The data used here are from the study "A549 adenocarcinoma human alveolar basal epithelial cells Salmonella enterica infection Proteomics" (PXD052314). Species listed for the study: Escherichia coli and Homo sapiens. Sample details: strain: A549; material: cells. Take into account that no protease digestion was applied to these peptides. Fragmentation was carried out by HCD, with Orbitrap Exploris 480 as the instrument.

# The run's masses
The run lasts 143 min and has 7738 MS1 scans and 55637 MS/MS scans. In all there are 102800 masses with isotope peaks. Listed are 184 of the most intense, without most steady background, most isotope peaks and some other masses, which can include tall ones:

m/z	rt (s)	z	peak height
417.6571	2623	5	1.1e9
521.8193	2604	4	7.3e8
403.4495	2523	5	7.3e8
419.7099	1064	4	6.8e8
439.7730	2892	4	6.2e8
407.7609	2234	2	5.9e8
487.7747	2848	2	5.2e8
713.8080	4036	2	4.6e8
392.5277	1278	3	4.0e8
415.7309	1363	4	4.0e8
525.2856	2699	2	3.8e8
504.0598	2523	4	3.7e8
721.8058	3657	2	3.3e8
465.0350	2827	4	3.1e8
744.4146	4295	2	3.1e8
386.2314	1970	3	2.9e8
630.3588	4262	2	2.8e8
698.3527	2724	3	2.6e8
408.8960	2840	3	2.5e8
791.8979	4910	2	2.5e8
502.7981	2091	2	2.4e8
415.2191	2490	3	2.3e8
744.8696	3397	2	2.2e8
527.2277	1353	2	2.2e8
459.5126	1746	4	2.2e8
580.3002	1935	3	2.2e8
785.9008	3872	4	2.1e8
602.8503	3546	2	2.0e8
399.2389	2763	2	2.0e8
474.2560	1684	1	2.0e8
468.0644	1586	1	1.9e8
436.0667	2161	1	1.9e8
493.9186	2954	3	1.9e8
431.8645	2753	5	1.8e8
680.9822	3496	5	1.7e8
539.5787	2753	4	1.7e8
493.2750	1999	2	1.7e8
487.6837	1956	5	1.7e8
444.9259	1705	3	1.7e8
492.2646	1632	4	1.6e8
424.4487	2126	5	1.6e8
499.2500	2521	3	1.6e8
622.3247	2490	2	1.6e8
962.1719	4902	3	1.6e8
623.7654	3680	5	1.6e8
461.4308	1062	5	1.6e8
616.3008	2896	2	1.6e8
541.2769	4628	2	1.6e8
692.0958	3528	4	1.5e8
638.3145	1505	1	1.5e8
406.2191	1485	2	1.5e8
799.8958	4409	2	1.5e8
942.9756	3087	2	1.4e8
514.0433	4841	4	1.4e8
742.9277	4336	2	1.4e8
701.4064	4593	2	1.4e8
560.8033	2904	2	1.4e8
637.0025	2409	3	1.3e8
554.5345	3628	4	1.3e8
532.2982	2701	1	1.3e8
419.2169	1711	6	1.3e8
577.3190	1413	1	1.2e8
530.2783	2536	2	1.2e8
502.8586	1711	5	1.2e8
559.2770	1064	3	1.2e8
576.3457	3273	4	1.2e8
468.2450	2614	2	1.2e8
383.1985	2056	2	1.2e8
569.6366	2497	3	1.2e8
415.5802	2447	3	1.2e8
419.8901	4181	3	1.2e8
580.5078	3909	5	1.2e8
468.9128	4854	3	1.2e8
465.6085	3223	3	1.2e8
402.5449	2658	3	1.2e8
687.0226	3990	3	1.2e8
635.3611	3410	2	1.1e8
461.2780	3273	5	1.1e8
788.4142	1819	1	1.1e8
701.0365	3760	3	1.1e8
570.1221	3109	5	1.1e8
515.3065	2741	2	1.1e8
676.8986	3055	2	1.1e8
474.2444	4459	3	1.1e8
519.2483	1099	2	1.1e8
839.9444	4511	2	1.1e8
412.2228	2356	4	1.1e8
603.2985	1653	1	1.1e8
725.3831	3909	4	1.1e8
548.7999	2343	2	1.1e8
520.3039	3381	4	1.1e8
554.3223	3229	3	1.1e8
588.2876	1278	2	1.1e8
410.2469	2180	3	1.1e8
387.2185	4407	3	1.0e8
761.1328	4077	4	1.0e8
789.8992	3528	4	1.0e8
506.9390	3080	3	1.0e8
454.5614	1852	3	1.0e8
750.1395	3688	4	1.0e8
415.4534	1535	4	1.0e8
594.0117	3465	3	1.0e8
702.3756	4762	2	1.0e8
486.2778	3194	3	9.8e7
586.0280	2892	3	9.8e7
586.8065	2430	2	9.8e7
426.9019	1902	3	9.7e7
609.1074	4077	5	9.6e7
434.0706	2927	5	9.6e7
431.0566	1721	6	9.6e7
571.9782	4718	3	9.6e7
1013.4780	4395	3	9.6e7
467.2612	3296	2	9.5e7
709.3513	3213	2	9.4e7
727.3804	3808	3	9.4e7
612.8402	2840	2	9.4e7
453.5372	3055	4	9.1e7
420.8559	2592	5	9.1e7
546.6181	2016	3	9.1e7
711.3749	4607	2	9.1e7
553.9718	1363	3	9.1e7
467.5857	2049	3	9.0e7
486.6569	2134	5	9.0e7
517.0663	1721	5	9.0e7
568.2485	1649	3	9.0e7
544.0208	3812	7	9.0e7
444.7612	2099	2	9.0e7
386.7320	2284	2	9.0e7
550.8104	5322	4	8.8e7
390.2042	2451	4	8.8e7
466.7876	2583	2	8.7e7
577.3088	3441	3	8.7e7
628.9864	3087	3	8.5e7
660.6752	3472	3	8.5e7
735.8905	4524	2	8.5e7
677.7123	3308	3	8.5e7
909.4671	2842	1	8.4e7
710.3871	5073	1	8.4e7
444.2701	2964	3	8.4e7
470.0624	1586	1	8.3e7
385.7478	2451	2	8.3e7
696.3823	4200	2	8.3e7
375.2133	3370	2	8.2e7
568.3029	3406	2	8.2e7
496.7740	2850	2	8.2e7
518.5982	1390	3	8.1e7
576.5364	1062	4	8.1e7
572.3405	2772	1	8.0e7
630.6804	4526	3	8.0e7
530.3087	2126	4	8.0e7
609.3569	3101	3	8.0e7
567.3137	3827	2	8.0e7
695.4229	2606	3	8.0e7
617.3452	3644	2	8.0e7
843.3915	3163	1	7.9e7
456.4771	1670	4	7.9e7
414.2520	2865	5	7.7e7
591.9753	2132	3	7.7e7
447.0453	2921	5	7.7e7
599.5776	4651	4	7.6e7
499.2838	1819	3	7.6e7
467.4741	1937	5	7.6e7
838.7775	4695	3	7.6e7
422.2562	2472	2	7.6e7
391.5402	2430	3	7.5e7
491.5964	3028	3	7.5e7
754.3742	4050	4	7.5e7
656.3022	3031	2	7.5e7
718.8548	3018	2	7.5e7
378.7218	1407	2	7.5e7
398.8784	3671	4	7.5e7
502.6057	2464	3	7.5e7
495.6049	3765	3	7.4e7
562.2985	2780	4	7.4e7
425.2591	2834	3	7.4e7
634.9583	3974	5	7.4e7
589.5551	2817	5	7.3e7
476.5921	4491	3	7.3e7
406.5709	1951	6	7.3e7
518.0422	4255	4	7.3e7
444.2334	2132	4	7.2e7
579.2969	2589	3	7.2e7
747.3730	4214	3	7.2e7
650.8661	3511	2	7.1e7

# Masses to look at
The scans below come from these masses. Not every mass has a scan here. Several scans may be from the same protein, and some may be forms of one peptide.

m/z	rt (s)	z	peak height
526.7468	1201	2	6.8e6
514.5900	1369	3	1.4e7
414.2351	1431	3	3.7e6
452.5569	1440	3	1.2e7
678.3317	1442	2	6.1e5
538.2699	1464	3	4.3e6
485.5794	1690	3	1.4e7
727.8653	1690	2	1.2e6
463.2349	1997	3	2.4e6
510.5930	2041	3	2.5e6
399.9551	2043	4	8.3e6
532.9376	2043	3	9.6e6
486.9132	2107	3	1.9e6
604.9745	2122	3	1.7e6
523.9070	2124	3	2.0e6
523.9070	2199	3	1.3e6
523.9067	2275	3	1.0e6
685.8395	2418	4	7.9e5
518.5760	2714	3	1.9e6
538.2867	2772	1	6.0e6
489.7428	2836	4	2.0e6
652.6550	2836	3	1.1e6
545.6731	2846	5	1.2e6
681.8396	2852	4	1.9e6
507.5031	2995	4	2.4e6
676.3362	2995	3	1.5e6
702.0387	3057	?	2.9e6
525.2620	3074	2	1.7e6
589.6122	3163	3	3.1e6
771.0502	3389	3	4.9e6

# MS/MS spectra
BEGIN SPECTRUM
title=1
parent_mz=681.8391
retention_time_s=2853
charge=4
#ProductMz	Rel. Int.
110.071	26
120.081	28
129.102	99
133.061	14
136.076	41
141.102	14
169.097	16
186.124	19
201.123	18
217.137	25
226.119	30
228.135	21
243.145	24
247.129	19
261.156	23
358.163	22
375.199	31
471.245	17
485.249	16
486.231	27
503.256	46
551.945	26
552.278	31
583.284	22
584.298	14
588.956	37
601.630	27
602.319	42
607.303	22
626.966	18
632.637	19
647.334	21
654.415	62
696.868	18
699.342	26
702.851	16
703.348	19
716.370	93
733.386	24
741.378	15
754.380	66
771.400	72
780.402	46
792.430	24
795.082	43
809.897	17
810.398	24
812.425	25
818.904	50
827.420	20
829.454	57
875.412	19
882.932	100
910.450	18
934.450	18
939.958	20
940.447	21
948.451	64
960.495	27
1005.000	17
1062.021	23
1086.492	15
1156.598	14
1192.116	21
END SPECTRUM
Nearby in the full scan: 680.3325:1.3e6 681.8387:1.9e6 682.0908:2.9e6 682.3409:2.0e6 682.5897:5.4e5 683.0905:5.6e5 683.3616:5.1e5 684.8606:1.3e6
Call: AVFRGRMSMKEVDEQMLNVQNKN - 99%
From: Tubulin beta chain (TUBB, P07437) (or a close relative)
Interpreted peaks:
immonium F: 120.08
y1: 133.06
int. LN: 228.14
y2-18: 243.15
y2: 261.16
y3: 375.20
y4-18: 485.25
y4-17: 486.23
y4: 503.26
b15^3: 588.96
b16^3: 632.64
b11^2: 647.33
b12^2: 696.87
y6-17: 699.34
y6: 716.37
b13^2: 754.38
b14-18^2: 809.90
b14-18^2+i: 810.40
y7-17: 812.43
b14^2: 818.90
y7: 829.45
b15^2: 882.93
b16^2: 948.45
y8: 960.50
b17^2: 1005.00
b18^2: 1062.02

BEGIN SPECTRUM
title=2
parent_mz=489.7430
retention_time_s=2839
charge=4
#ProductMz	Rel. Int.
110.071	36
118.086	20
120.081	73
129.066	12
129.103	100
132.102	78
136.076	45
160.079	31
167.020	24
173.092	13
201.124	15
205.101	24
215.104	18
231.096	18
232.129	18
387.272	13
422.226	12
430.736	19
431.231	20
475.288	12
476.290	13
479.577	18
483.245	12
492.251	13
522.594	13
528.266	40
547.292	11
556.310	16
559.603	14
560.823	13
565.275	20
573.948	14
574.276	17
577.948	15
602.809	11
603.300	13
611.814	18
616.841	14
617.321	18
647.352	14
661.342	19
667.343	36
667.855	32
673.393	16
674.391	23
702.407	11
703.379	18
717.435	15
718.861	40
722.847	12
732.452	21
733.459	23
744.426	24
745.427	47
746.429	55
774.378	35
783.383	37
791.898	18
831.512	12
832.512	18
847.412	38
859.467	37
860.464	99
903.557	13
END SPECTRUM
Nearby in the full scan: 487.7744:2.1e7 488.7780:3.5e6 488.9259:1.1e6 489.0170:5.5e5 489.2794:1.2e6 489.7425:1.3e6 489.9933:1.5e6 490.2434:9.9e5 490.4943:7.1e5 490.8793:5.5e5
Call: VFRGRMSMKEVDEQML - 98%
From: Tubulin beta chain (TUBB, P07437) (or a close relative)
Interpreted peaks:
immonium F: 120.08
y1: 132.10
b12^3: 479.58
b8^2: 483.25
b13^3: 522.59
b9^2: 547.29
b14^3: 565.28
b10-18^2: 602.81
b10-17^2: 603.30
b10^2: 611.81
b11^2: 661.34
b12^2: 718.86
b13-18^2: 774.38
b13^2: 783.38
b14^2: 847.41

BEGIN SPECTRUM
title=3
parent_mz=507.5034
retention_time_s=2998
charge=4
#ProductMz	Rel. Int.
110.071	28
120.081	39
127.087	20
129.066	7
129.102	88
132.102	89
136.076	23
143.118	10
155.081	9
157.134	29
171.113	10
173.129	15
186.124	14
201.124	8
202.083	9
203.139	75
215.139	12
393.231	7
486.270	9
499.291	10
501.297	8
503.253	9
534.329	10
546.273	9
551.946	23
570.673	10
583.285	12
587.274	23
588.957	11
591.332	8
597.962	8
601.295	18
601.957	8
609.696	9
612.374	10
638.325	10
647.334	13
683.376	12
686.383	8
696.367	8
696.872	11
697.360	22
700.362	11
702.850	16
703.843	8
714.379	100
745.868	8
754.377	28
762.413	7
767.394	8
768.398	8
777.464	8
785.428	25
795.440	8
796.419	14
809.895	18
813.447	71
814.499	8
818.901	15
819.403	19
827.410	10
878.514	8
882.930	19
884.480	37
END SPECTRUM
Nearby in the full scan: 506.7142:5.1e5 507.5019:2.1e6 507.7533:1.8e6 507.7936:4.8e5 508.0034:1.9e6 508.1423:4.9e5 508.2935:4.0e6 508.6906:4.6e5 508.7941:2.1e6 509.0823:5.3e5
Compared with scan 2, this peptide measures about 71.04 Da heavier. The peaks in common include scan 2's y1. Shifted by that mass, divided by the ion's charge: scan 2's b10^2 to 647.33 (b11^2 here), b11^2 to 696.87 (b12^2 here), b12^2 to 754.38 (b13^2 here), b12^3 to 503.25 (b13^3 here), b13^2 to 818.90 (b14^2 here).
Call: AVFRGRMSMKEVDEQML - 90%
From: Tubulin beta chain (TUBB, P07437) (or a close relative)
Interpreted peaks:
immonium F: 120.08
y1: 132.10
a2: 143.12
b2: 171.11
b13^3: 503.25
b14^3: 546.27
b15^3: 588.96
b11-18^2: 638.33
b11^2: 647.33
b12^2: 696.87
b13-17^2: 745.87
b13^2: 754.38
b14-18^2: 809.90
b14^2: 818.90
b14^2+i: 819.40
b15^2: 882.93

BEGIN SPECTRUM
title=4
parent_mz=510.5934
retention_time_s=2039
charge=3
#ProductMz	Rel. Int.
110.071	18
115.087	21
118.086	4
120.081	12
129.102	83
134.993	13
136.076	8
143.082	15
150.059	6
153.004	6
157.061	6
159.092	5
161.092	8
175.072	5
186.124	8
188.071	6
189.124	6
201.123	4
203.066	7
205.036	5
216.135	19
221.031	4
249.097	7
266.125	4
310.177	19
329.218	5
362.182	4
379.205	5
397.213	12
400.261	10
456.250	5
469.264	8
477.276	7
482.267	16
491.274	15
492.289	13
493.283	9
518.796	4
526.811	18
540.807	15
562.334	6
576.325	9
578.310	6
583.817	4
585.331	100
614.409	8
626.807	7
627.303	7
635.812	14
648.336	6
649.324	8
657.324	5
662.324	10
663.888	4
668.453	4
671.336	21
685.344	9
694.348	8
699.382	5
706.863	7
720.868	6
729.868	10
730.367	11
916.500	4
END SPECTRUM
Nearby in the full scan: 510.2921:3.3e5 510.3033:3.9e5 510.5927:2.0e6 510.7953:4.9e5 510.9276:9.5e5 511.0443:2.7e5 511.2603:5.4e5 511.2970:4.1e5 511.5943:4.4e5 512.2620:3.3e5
Call: AACDPRHGRYLTVA - 90%
From: Tubulin beta chain (TUBB, P07437) (or a close relative)
Interpreted peaks:
immonium H: 110.07
a2: 115.09
immonium Y: 136.08
b2: 143.08
y2: 189.12
y10-18^2: 576.33
y10^2: 585.33
b12-18^2: 662.32
y12-18^2: 685.34
y12^2: 694.35
b13^2: 720.87
y13^2: 729.87
y13^2+i: 730.37
y8: 916.50

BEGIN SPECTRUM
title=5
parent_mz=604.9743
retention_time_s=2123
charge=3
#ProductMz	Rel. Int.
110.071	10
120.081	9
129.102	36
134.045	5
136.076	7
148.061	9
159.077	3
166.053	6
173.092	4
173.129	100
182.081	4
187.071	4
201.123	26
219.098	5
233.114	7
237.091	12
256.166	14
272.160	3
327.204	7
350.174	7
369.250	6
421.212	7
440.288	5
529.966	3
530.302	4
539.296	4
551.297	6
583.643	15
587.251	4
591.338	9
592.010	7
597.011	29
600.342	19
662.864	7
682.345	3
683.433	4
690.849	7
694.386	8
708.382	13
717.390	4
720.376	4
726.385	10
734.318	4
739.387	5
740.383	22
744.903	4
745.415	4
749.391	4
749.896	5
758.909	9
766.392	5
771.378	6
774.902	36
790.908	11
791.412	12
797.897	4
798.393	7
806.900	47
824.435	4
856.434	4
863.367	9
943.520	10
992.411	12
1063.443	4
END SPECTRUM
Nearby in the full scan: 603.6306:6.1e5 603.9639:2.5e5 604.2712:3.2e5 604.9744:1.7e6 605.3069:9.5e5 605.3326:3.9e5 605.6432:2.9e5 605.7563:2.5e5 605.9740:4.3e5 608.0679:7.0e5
Call: TVAAVFRGRM(+15.99)SMKEVD - 45%; TVAAVFRGRMSM(+15.99)KEVD - 40%
Localization is not certain.
From: Tubulin beta chain (TUBB, P07437) (or a close relative)
Interpreted peaks for the leading candidate:
immonium F: 120.08
y1: 134.05
a2: 173.13
b2: 201.12
y2: 233.11
b3: 272.16
precursor-64^3: 583.64
b13^2: 726.39
y13-64^2: 739.39
y13^2: 771.38
y14-64^2: 774.90
b14^2: 790.91
b14^2+i: 791.41
y14-18^2: 797.90
y14-17^2: 798.39
y14^2: 806.90
y15-64^2: 824.44
y15^2: 856.43

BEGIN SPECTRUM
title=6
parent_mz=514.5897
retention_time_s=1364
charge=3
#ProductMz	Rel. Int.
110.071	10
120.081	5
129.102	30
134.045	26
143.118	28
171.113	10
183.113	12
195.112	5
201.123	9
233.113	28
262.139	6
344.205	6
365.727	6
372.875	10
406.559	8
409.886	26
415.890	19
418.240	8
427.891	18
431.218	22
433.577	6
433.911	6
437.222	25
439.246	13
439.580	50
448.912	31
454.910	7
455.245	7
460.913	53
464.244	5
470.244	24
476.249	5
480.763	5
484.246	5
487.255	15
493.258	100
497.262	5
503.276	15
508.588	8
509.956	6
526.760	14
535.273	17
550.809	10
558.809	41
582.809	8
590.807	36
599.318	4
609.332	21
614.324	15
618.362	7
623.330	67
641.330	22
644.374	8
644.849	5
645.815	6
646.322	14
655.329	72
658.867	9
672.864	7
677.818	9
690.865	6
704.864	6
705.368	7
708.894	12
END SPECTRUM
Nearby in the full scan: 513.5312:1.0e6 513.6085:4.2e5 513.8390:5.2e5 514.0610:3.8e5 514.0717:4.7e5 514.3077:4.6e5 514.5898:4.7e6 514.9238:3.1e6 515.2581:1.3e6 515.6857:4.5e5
Call: AVFRGRMSM(+15.99)KEVD - 50%; AVFRGRM(+15.99)SMKEVD - 45%
Localization is not certain.
From: Tubulin beta chain (TUBB, P07437) (or a close relative)
Interpreted peaks for the leading candidate:
immonium F: 120.08
y1: 134.05
a2: 143.12
b2: 171.11
y2: 233.11
b6^2: 344.21
precursor-64^3: 493.26
precursor-18^3: 508.59
b9^2: 526.76
b10^2: 590.81
b11-18^2: 646.32
b11^2: 655.33
y11-17^2: 677.82
b12^2: 704.86
b12^2+i: 705.37

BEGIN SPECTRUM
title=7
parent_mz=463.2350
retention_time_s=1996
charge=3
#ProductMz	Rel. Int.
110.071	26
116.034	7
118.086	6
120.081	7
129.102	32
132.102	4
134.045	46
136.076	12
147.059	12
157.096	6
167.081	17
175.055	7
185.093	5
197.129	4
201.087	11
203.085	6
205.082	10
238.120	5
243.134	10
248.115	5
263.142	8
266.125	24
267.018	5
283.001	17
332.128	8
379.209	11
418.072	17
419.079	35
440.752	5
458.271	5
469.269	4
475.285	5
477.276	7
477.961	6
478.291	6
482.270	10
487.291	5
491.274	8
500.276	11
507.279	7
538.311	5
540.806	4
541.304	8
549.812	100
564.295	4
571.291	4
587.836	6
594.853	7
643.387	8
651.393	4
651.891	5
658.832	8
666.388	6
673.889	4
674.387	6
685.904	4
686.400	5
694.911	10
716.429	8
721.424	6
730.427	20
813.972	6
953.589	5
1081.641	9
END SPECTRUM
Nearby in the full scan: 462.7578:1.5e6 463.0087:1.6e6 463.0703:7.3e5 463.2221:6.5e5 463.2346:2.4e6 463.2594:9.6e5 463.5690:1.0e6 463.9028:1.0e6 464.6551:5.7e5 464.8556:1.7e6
Call: ACDPRHGRYLTV - 90%
From: Tubulin beta chain (TUBB, P07437) (or a close relative)
Interpreted peaks:
immonium H: 110.07
y1: 118.09
immonium Y: 136.08
a2: 147.06
b2: 175.06
y4-18: 477.28
y9-18^2: 540.81
y9-17^2: 541.30
y9^2: 549.81
y5: 651.39
y11^2: 658.83

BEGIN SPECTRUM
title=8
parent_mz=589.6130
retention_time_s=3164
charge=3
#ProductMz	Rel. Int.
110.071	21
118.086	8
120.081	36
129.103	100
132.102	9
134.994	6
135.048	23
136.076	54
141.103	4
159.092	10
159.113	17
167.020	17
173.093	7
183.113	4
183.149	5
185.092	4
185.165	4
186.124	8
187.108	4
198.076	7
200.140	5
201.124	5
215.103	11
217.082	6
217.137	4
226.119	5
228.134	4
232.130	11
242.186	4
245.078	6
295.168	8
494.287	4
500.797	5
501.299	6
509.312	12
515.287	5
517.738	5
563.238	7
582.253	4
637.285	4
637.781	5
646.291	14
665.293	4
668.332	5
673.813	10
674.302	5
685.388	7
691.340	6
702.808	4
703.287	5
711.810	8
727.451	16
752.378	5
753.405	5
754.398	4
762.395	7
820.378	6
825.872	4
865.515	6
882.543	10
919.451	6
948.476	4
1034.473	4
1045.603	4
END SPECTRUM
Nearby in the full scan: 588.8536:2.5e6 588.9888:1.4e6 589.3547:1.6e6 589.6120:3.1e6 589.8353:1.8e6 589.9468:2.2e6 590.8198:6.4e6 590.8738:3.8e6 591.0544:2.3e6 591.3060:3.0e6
Call: GRMSMKEVDEQMLNV - 99%
From: Tubulin beta chain (TUBB, P07437) (or a close relative)
Interpreted peaks:
y1: 118.09
y2-17: 215.10
y2: 232.13
b9^2: 517.74
b5: 563.24
b10^2: 582.25
b11-18^2: 637.29
b11-17^2: 637.78
b11^2: 646.29
b6-17: 674.30
b6: 691.34
b12-18^2: 702.81
b12-17^2: 703.29
b12^2: 711.81
b7: 820.38
b8: 919.45
b9: 1034.47

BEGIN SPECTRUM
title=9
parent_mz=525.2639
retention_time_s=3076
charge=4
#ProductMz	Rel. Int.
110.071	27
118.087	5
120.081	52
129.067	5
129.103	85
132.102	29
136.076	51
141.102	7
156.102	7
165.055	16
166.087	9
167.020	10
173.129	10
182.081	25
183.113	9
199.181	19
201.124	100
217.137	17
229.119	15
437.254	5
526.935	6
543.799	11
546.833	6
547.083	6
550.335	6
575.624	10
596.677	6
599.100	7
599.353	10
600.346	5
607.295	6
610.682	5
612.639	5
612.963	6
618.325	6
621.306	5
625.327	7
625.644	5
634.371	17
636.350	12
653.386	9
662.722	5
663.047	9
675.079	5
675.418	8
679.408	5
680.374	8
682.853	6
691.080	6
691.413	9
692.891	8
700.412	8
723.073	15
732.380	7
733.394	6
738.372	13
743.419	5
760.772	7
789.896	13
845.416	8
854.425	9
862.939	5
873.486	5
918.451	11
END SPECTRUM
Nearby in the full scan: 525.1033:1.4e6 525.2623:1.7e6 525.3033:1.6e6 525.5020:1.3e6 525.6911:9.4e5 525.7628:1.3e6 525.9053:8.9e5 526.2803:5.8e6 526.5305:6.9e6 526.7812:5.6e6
Compared with scan 3, the neutral mass is about 71.04 Da heavier. Shared peaks include scan 3's y1. Shifted by that mass, divided by the ion's charge: that scan's b11^2 to 682.85 (b12^2 here), b12^2 to 732.38 (b13^2 here), b13^2 to 789.90 (b14^2 here), b13^3 to 526.94 (b14^3 here), b14^2 to 854.43 (b15^2 here).
Call: AAVFRGRMSMKEVDEQML - 80%
From: Tubulin beta chain (TUBB, P07437) (or a close relative), if the peptide is right
Interpreted peaks:
immonium F: 120.08
y1: 132.10
b14^3: 526.94
b16^3: 612.64
b11^2: 618.33
b12^2: 682.85
b13^2: 732.38
b14^2: 789.90
b15-18^2: 845.42
b15^2: 854.43
b16^2: 918.45

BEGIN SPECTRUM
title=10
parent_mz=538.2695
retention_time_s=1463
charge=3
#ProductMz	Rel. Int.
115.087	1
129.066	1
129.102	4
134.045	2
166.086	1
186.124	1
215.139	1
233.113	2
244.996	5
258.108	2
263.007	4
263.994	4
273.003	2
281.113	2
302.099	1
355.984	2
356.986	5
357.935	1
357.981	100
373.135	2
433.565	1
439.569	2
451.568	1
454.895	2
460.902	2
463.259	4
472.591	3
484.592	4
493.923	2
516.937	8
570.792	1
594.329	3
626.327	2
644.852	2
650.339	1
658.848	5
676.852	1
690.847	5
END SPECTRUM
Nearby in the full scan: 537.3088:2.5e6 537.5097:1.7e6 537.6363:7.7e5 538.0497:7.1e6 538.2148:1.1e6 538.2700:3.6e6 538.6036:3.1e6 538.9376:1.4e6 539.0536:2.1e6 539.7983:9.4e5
Call: AAVFRGRMSM(+15.99)KEVD - 30%; AAVFRGRM(+15.99)SMKEVD - 30%
Localization is not certain.
From: Tubulin beta chain (TUBB, P07437) (or a close relative), if the peptide is right
Interpreted peaks for the leading candidate:
a2: 115.09
y1: 134.05
y2: 233.11
precursor-64^3: 516.94
b11^2: 626.33
b12^2: 690.85

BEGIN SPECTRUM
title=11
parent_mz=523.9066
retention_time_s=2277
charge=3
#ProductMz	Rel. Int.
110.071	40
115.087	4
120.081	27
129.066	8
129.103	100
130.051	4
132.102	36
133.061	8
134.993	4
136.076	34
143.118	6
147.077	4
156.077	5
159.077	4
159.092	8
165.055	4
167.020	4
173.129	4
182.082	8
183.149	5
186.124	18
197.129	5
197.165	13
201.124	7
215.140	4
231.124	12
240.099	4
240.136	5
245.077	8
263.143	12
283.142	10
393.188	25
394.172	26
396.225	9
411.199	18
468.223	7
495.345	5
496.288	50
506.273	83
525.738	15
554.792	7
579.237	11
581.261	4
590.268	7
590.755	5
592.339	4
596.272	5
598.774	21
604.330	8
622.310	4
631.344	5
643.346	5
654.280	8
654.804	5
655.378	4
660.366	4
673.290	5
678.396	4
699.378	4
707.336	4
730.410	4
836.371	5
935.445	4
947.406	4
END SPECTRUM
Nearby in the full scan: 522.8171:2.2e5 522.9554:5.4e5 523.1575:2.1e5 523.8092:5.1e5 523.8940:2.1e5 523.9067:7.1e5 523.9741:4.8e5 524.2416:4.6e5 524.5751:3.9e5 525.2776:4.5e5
Against scan 2, the neutral mass is about 386.24 Da lighter. Recurring here: that scan's y1. Moved by the same mass, divided by the ion's charge: scan 2's b11^2 to 468.22 (b8^2 here), b12^2 to 525.74 (b9^2 here), b13^2 to 590.27 (b10^2 here), b14^2 to 654.28 (b11^2 here).
Call: GRM(+15.99)SMKEVDEQML - 50%; GRMSM(+15.99)KEVDEQML - 35%
Localization is not certain.
From: Tubulin beta chain (TUBB, P07437) (or a close relative)
Interpreted peaks for the leading candidate:
y1: 132.10
y2: 263.14
b8^2: 468.22
b9^2: 525.74
b5: 579.24
b10-18^2: 581.26
b10^2: 590.27
y10-18^2: 596.27
b11^2: 654.28
b6: 707.34
b7: 836.37
b8: 935.45

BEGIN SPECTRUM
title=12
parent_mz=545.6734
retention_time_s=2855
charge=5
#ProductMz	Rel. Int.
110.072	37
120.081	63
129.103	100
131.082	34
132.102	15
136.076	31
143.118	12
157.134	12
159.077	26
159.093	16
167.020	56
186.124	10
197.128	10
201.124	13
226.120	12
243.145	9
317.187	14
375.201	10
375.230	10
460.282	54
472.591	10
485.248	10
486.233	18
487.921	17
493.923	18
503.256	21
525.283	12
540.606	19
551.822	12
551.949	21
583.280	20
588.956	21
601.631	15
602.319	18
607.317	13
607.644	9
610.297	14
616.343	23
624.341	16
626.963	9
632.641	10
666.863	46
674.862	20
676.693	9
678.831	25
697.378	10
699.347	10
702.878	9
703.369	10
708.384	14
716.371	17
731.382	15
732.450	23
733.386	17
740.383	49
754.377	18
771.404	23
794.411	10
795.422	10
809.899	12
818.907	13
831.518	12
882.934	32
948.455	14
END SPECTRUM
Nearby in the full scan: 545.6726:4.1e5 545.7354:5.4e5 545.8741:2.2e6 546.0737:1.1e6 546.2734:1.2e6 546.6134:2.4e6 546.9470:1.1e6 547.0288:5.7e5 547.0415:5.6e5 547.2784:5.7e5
Same neutral mass as scan 1, in a different charge state and at about the same time. Shared peaks include scan 1's b14^2, b15^2, b15^3, b16^2, b16^3, y3, y4 and y6.
Call: AVFRGRMSMKEVDEQMLNVQNKN - 90%
From: Tubulin beta chain (TUBB, P07437) (or a close relative)
Interpreted peaks:
immonium F: 120.08
y2^2: 131.08
a2: 143.12
y2-18: 243.15
y3: 375.20
y4-18: 485.25
y4-17: 486.23
y4: 503.26
b15^3: 588.96
y5: 602.32
b16^3: 632.64
y6-17: 699.35
y6: 716.37
b13^2: 754.38
b14-18^2: 809.90
b14^2: 818.91
b15^2: 882.93
b16^2: 948.46

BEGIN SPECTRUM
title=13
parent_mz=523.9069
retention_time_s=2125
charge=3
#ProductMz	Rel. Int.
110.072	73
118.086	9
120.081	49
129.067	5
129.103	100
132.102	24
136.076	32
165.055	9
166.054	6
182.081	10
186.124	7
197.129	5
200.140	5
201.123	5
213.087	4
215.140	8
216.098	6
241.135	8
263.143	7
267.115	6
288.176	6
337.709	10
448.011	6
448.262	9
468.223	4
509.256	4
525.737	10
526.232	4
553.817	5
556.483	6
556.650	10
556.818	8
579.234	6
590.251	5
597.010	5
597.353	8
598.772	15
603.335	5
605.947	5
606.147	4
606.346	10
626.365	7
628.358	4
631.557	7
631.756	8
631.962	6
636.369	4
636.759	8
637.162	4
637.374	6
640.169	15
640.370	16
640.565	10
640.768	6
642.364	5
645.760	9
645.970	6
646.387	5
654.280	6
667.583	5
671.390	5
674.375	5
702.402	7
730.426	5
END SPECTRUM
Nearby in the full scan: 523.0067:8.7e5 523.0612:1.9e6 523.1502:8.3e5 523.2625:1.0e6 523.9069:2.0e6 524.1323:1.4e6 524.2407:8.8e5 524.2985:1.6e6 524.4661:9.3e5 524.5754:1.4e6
Against scan 2, this peptide measures about 386.24 Da lighter. Shared peaks include that scan's y1. Moved by the same mass, divided by the ion's charge: scan 2's b11^2 to 468.22 (b8^2 here), b12^2 to 525.74 (b9^2 here), b13^2 to 590.25 (b10^2 here), b14^2 to 654.28 (b11^2 here).
Call: GRM(+15.99)SMKEVDEQML - 50%; GRMSM(+15.99)KEVDEQML - 40%
Localization is not certain.
From: Tubulin beta chain (TUBB, P07437) (or a close relative)
Interpreted peaks for the leading candidate:
y1: 132.10
y2: 263.14
b8^2: 468.22
b9^2: 525.74
b5: 579.23
b10^2: 590.25
b11^2: 654.28

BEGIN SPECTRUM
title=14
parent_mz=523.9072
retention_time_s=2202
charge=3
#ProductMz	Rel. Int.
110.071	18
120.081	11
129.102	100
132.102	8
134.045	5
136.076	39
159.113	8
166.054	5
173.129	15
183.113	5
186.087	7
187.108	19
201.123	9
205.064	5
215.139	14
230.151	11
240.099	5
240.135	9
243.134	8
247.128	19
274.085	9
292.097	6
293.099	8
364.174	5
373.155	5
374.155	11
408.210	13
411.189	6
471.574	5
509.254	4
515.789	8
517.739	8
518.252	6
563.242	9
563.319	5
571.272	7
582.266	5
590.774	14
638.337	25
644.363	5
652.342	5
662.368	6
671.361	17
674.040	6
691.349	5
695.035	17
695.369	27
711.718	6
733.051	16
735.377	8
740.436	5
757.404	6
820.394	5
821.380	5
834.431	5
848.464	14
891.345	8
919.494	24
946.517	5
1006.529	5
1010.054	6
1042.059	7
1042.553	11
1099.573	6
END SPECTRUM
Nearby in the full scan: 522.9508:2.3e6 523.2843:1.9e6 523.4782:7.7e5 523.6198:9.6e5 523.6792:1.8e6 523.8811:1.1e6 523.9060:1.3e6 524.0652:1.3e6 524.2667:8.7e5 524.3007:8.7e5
Against scan 8, this peptide measures about 197.12 Da lighter. The peaks in common include scan 8's b5, b6, b7, b9^2 and b10^2.
Call: GRMSMKEVDEQM(+15.99)L - 90%
From: Tubulin beta chain (TUBB, P07437) (or a close relative)
Interpreted peaks:
y1: 132.10
y2-64: 215.14
b9^2: 517.74
b5: 563.24
b10^2: 582.27
b6: 691.35
b7: 820.39

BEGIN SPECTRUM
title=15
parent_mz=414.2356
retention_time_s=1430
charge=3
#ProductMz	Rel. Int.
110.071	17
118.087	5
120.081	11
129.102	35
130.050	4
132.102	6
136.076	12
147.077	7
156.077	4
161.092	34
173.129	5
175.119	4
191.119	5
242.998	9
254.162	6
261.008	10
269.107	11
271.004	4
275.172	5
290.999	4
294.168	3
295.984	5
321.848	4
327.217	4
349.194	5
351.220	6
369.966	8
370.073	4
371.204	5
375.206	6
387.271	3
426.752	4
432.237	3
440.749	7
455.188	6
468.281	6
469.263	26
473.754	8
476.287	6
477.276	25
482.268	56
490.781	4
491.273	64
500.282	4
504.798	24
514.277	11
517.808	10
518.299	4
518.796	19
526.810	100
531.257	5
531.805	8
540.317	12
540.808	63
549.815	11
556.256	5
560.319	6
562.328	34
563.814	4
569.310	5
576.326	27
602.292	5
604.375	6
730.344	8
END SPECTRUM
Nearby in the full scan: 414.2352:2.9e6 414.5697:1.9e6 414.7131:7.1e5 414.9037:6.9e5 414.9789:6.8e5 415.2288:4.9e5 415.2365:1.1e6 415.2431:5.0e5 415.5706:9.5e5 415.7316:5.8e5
Call: PRHGRYLTVAA - 99%
From: Tubulin beta chain (TUBB, P07437) (or a close relative)
Interpreted peaks:
immonium H: 110.07
immonium Y: 136.08
y2: 161.09
b2: 254.16
b6-18^2: 375.21
b7-17^2: 432.24
b7^2: 440.75
b8-18^2: 482.27
b8^2: 491.27
b9-18^2: 531.81
b9^2: 540.81
y10-17^2: 563.81
b10^2: 576.33

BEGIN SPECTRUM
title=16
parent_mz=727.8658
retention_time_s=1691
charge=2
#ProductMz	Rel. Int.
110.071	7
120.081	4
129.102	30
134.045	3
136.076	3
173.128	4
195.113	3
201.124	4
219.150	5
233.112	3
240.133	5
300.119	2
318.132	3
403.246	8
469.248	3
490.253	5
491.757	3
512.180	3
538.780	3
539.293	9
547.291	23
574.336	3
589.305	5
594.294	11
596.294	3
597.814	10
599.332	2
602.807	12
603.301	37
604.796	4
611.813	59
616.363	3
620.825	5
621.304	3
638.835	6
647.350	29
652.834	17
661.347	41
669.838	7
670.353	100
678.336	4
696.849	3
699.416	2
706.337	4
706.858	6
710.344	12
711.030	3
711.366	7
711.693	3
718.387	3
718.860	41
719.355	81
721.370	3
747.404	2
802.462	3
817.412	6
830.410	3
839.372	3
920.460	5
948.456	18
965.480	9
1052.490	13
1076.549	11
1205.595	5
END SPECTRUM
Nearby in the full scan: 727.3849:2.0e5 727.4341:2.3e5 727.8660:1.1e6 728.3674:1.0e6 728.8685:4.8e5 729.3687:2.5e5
Compared with scan 2, the neutral mass is about 501.23 Da lighter. Recurring here: that scan's b9^2, b10^2 and b11^2.
Call: VFRGRMSMKEVD - 99%
From: Tubulin beta chain (TUBB, P07437) (or a close relative)
Interpreted peaks:
immonium F: 120.08
y1: 134.05
a2: 219.15
y2: 233.11
b3: 403.25
y4: 490.25
b9-17^2: 538.78
b9^2: 547.29
y10-17^2: 596.29
b5-17: 599.33
b10-18^2: 602.81
b10-17^2: 603.30
y10^2: 604.80
b10^2: 611.81
b5: 616.36
b11-17^2: 652.83
b11^2: 661.35
y11^2: 678.34
precursor-18^2: 718.86
precursor-17^2: 719.36
b6: 747.40
b7-17: 817.41
y7: 839.37
b8-17: 948.46
b8: 965.48
y9: 1052.49
b9-17: 1076.55
b10-17: 1205.60

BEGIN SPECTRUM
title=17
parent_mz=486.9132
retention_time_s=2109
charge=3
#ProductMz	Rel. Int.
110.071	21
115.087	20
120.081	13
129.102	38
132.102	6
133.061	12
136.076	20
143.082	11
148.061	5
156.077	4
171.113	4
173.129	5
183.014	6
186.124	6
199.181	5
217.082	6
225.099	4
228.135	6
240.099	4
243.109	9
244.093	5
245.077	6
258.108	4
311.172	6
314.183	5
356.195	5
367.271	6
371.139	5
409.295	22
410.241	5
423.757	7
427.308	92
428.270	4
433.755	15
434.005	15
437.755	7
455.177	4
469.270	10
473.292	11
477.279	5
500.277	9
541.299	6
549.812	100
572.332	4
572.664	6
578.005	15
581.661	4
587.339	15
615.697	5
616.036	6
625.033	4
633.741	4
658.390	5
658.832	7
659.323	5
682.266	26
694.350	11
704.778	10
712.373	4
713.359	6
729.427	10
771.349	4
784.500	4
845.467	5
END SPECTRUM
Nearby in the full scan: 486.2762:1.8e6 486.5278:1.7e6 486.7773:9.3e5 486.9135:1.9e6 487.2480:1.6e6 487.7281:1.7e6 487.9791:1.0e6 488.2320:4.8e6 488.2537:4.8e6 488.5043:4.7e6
Compared with scan 4, the neutral mass is about 71.04 Da lighter. Shared peaks include that scan's b2. Moved by the same mass, divided by the ion's charge: scan 4's y8 to 845.47 (y7 here), y10^2 to 549.81 (y9^2 here), y12^2 to 658.83 (y11^2 here), y13^2 to 694.35 (y12^2 here).
Call: AACDPRHGRYLTV - 90%
From: Tubulin beta chain (TUBB, P07437) (or a close relative)
Interpreted peaks:
immonium H: 110.07
a2: 115.09
immonium Y: 136.08
b2: 143.08
y9-17^2: 541.30
y9^2: 549.81
y11^2: 658.83
y12^2: 694.35
y7: 845.47

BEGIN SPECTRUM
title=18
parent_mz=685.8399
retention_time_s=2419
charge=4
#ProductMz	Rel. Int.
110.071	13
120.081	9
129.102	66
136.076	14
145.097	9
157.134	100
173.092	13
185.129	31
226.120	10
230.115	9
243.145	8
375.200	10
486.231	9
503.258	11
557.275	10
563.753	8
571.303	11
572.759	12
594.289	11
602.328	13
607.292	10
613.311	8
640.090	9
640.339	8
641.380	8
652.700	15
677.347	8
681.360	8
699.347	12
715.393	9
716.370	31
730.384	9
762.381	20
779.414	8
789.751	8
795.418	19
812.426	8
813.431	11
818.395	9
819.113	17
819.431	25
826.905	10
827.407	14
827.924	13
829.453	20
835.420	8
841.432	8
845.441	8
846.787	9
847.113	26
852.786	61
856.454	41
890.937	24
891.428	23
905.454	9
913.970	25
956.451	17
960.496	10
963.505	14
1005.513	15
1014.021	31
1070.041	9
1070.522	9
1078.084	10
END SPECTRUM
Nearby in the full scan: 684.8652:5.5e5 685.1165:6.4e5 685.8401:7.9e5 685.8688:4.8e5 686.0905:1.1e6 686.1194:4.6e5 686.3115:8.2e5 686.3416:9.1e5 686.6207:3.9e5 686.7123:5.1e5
Call: AVFRGRMSM(+15.99)KEVDEQMLNVQNKN - 50%; AVFRGRM(+15.99)SMKEVDEQMLNVQNKN - 40%
Localization is not certain.
From: Tubulin beta chain (TUBB, P07437) (or a close relative)
Interpreted peaks for the leading candidate:
immonium F: 120.08
y2-18: 243.15
y3: 375.20
y4-17: 486.23
y4: 503.26
b15^3: 594.29
y5: 602.33
y6-17: 699.35
y6: 716.37
b13^2: 762.38
y7-17: 812.43
b14-17^2: 818.40
b14^2: 826.91
b21^3: 827.41
y7: 829.45
b15^2: 890.94
b16^2: 956.45
y8: 960.50

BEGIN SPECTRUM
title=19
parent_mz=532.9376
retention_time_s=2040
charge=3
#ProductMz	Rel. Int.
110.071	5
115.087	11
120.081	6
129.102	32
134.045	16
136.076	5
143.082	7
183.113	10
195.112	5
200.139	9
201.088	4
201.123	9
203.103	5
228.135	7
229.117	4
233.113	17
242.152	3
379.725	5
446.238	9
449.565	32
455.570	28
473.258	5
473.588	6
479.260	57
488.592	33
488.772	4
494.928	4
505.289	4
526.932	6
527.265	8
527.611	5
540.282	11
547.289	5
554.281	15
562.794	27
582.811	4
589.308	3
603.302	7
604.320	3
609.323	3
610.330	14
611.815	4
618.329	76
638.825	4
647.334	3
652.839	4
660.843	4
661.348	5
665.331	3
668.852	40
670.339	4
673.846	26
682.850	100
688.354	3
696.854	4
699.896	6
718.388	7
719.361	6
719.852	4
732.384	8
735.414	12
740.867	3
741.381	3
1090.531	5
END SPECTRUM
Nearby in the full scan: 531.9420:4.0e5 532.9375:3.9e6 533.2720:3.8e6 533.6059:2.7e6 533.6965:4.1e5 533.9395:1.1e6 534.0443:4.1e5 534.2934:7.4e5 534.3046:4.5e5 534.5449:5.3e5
Against scan 16, the neutral mass is about 142.07 Da heavier. The peaks in common include scan 16's y1 and y2. Shifted by that mass, divided by the ion's charge: that scan's b9^2 to 618.33 (b11^2 here), b10^2 to 682.85 (b12^2 here), b11^2 to 732.38 (b13^2 here).
Call: AAVFRGRMSMKEVD - 99%
From: Tubulin beta chain (TUBB, P07437) (or a close relative)
Interpreted peaks:
a2: 115.09
immonium F: 120.08
y1: 134.05
b2: 143.08
int. EV-28: 201.12
int. EV: 229.12
y2: 233.11
b3: 242.15
b7^2: 379.73
precursor-18^3: 526.93
precursor-17^3: 527.27
b10^2: 554.28
b11-18^2: 609.32
b11^2: 618.33
b12-18^2: 673.85
b12^2: 682.85
b13^2: 732.38
b10-17: 1090.53

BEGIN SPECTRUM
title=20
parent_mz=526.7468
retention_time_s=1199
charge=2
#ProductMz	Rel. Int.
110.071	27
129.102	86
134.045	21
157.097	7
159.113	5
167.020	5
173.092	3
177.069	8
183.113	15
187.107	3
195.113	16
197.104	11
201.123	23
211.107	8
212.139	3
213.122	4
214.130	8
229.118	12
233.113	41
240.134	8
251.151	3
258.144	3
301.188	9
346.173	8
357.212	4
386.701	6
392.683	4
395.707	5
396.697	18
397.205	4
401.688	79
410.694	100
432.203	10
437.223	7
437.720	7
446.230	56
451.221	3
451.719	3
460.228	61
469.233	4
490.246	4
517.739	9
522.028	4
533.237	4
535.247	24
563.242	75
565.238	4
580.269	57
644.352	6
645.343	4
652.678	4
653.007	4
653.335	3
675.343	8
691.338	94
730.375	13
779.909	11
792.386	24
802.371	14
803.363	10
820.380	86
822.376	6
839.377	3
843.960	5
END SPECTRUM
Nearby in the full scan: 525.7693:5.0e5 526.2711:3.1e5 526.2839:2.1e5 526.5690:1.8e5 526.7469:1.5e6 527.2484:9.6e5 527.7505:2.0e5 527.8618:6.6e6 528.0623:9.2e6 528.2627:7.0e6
Against scan 16, this peptide measures about 402.24 Da lighter. Shared peaks include scan 16's y1, y2 and y4. Shifted by that mass, divided by the ion's charge: that scan's b5 to 214.13 (b2 here), b8 to 563.24 (b5 here), b9^2 to 346.17 (b6^2 here), b10^2 to 410.69 (b7^2 here), b11^2 to 460.23 (b8^2 here).
Call: GRMSMKEVD - 99%
From: Tubulin beta chain (TUBB, P07437) (or a close relative)
Interpreted peaks:
y1: 134.05
b2-17: 197.10
int. EV-28: 201.12
int. EV-18: 211.11
b2: 214.13
int. EV: 229.12
y2: 233.11
int. KE-18: 240.13
int. KE: 258.14
b6^2: 346.17
int. KEV: 357.21
b7-18^2: 401.69
b7^2: 410.69
b4: 432.20
b8-18^2: 451.22
b8-17^2: 451.72
b8^2: 460.23
y4: 490.25
precursor-18^2: 517.74
a5: 535.25
b5: 563.24
b6: 691.34
a7: 792.39
b7-18: 802.37
b7: 820.38

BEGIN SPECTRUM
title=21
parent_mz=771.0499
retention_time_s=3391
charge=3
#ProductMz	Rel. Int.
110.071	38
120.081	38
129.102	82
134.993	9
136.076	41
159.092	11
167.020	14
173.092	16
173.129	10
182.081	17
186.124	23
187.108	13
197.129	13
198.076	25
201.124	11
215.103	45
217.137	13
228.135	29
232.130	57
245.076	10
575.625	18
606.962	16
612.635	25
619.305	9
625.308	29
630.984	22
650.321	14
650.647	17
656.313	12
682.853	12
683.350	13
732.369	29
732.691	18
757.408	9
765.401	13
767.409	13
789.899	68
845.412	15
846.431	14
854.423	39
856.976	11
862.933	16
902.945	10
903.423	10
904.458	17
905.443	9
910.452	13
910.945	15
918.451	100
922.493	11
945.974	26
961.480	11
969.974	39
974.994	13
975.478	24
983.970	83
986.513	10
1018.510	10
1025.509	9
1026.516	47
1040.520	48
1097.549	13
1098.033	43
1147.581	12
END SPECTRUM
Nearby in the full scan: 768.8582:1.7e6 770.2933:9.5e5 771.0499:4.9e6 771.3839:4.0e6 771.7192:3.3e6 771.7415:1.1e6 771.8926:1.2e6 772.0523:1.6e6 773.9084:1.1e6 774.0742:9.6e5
Against scan 8, the neutral mass is about 544.31 Da heavier. Recurring here: scan 8's y2. Shifted by that mass, divided by the ion's charge: scan 8's b9^2 to 789.90 (b14^2 here), b10^2 to 854.42 (b15^2 here), b11^2 to 918.45 (b16^2 here), b12^2 to 983.97 (b17^2 here).
Call: AAVFRGRMSMKEVDEQMLNV - 90%
From: Tubulin beta chain (TUBB, P07437) (or a close relative)
Interpreted peaks:
immonium F: 120.08
y2-17: 215.10
y2: 232.13
b12^2: 682.85
b12^2+i: 683.35
b14^2: 789.90
b15-18^2: 845.41
b15^2: 854.42
b16^2: 918.45
b17^2: 983.97
b18^2: 1040.52

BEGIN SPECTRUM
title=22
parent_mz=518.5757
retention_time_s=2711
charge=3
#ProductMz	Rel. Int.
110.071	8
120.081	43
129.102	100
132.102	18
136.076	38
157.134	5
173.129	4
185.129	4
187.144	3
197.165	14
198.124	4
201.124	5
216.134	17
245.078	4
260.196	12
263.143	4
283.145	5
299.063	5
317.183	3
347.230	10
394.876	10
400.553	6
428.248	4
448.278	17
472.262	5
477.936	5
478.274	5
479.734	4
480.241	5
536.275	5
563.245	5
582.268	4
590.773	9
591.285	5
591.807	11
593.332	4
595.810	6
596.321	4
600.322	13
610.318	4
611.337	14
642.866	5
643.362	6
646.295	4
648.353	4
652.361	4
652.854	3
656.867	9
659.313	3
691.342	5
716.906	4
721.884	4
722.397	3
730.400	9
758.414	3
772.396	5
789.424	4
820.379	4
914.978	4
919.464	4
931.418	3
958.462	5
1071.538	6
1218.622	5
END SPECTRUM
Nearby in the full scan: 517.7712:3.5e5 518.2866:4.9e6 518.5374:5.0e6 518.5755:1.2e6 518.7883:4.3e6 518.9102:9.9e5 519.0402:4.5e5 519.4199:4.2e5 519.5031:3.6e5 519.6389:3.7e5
Relative to scan 14, the neutral mass is about 15.99 Da lighter. The peaks in common include that scan's b5, b6, b7, b10^2 and y1.
Call: GRMSMKEVDEQML - 90%
From: Tubulin beta chain (TUBB, P07437) (or a close relative)
Interpreted peaks:
y1: 132.10
y2: 263.14
b5: 563.25
b10^2: 582.27
b11^2: 646.30
b6: 691.34
b7: 820.38
b8: 919.46

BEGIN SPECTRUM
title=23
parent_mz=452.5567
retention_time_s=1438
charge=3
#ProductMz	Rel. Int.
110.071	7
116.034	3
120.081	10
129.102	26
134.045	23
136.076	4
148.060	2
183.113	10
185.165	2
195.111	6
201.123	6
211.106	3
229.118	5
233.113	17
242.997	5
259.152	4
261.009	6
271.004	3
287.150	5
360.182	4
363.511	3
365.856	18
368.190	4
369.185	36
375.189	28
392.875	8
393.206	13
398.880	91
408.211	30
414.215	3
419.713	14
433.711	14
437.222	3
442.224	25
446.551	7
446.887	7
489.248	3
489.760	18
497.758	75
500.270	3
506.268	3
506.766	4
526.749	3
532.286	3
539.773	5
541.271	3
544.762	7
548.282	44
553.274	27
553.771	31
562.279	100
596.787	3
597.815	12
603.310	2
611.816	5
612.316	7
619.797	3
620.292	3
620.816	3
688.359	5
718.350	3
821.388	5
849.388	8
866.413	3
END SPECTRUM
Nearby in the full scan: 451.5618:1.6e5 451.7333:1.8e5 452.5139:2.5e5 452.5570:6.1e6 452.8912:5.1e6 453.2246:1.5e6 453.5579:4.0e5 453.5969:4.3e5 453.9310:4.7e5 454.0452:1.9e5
Compared with scan 16, the neutral mass is about 99.07 Da lighter. Shared peaks include scan 16's y1 and y2. Shifted by that mass, divided by the ion's charge: that scan's b8 to 866.41 (b7 here), b9^2 to 497.76 (b8^2 here), b10^2 to 562.28 (b9^2 here), b11^2 to 611.82 (b10^2 here).
Call: FRGRMSMKEVD - 98%
From: Tubulin beta chain (TUBB, P07437) (or a close relative)
Interpreted peaks:
y1-18: 116.03
immonium F: 120.08
y1: 134.05
int. EV-28: 201.12
int. EV-18: 211.11
int. EV: 229.12
y2: 233.11
b4^2: 259.15
b2-17: 287.15
b6^2: 368.19
b7^2: 433.71
precursor-18^3: 446.55
precursor-18^3+i: 446.89
b8-17^2: 489.25
b8^2: 497.76
b4-17: 500.27
y9^2: 526.75
b9-18^2: 553.27
b9-17^2: 553.77
b9^2: 562.28
b10^2: 611.82
b10^2+i: 612.32
b6-17: 718.35
b7-17: 849.39
b7: 866.41

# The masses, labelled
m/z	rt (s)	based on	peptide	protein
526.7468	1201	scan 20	GRMSMKEVD	TUBB (or a close relative)
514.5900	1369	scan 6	AVFRGRMSM(+15.99)KEVD (site uncertain)	TUBB (or a close relative)
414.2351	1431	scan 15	PRHGRYLTVAA	TUBB (or a close relative)
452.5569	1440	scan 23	FRGRMSMKEVD	TUBB (or a close relative)
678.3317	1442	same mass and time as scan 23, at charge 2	FRGRMSMKEVD	TUBB (or a close relative)
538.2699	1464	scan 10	AAVFRGRMSM(+15.99)KEVD (only a guess)	TUBB (or a close relative), if the peptide is right
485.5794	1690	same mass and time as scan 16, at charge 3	VFRGRMSMKEVD	TUBB (or a close relative)
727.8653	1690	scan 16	VFRGRMSMKEVD	TUBB (or a close relative)
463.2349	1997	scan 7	ACDPRHGRYLTV	TUBB (or a close relative)
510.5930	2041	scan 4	AACDPRHGRYLTVA	TUBB (or a close relative)
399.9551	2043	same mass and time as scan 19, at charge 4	AAVFRGRMSMKEVD	TUBB (or a close relative)
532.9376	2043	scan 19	AAVFRGRMSMKEVD	TUBB (or a close relative)
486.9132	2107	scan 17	AACDPRHGRYLTV	TUBB (or a close relative)
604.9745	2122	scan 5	TVAAVFRGRM(+15.99)SMKEVD (site uncertain)	TUBB (or a close relative)
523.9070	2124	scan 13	GRM(+15.99)SMKEVDEQML (site uncertain)	TUBB (or a close relative)
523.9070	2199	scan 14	GRMSMKEVDEQM(+15.99)L	TUBB (or a close relative)
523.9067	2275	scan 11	GRM(+15.99)SMKEVDEQML (site uncertain)	TUBB (or a close relative)
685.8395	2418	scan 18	AVFRGRMSM(+15.99)KEVDEQMLNVQNKN (site uncertain)	TUBB (or a close relative)
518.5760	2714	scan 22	GRMSMKEVDEQML	TUBB (or a close relative)
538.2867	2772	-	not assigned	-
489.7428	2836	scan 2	VFRGRMSMKEVDEQML	TUBB (or a close relative)
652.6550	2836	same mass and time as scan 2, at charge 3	VFRGRMSMKEVDEQML	TUBB (or a close relative)
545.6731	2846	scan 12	AVFRGRMSMKEVDEQMLNVQNKN	TUBB (or a close relative)
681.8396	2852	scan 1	AVFRGRMSMKEVDEQMLNVQNKN	TUBB (or a close relative)
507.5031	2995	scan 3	AVFRGRMSMKEVDEQML	TUBB (or a close relative)
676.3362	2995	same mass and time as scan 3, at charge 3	AVFRGRMSMKEVDEQML	TUBB (or a close relative)
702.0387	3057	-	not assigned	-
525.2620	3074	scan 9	AAVFRGRMSMKEVDEQML (uncertain)	TUBB (or a close relative), if the peptide is right
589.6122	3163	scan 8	GRMSMKEVDEQMLNV	TUBB (or a close relative)
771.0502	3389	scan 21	AAVFRGRMSMKEVDEQMLNV	TUBB (or a close relative)

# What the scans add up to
- Scans 1, 2, 3, 4, 5, 6, 7, 8, 11, 12, 13, 14, 15, 16, 17, 18, 19, 20, 21, 22 and 23: 16 peptides of Tubulin beta chain (TUBB, P07437). These scans cover residues 301-337 of its 444 residues. Each could also come from a close relative. Scans 9 and 10 may belong here too.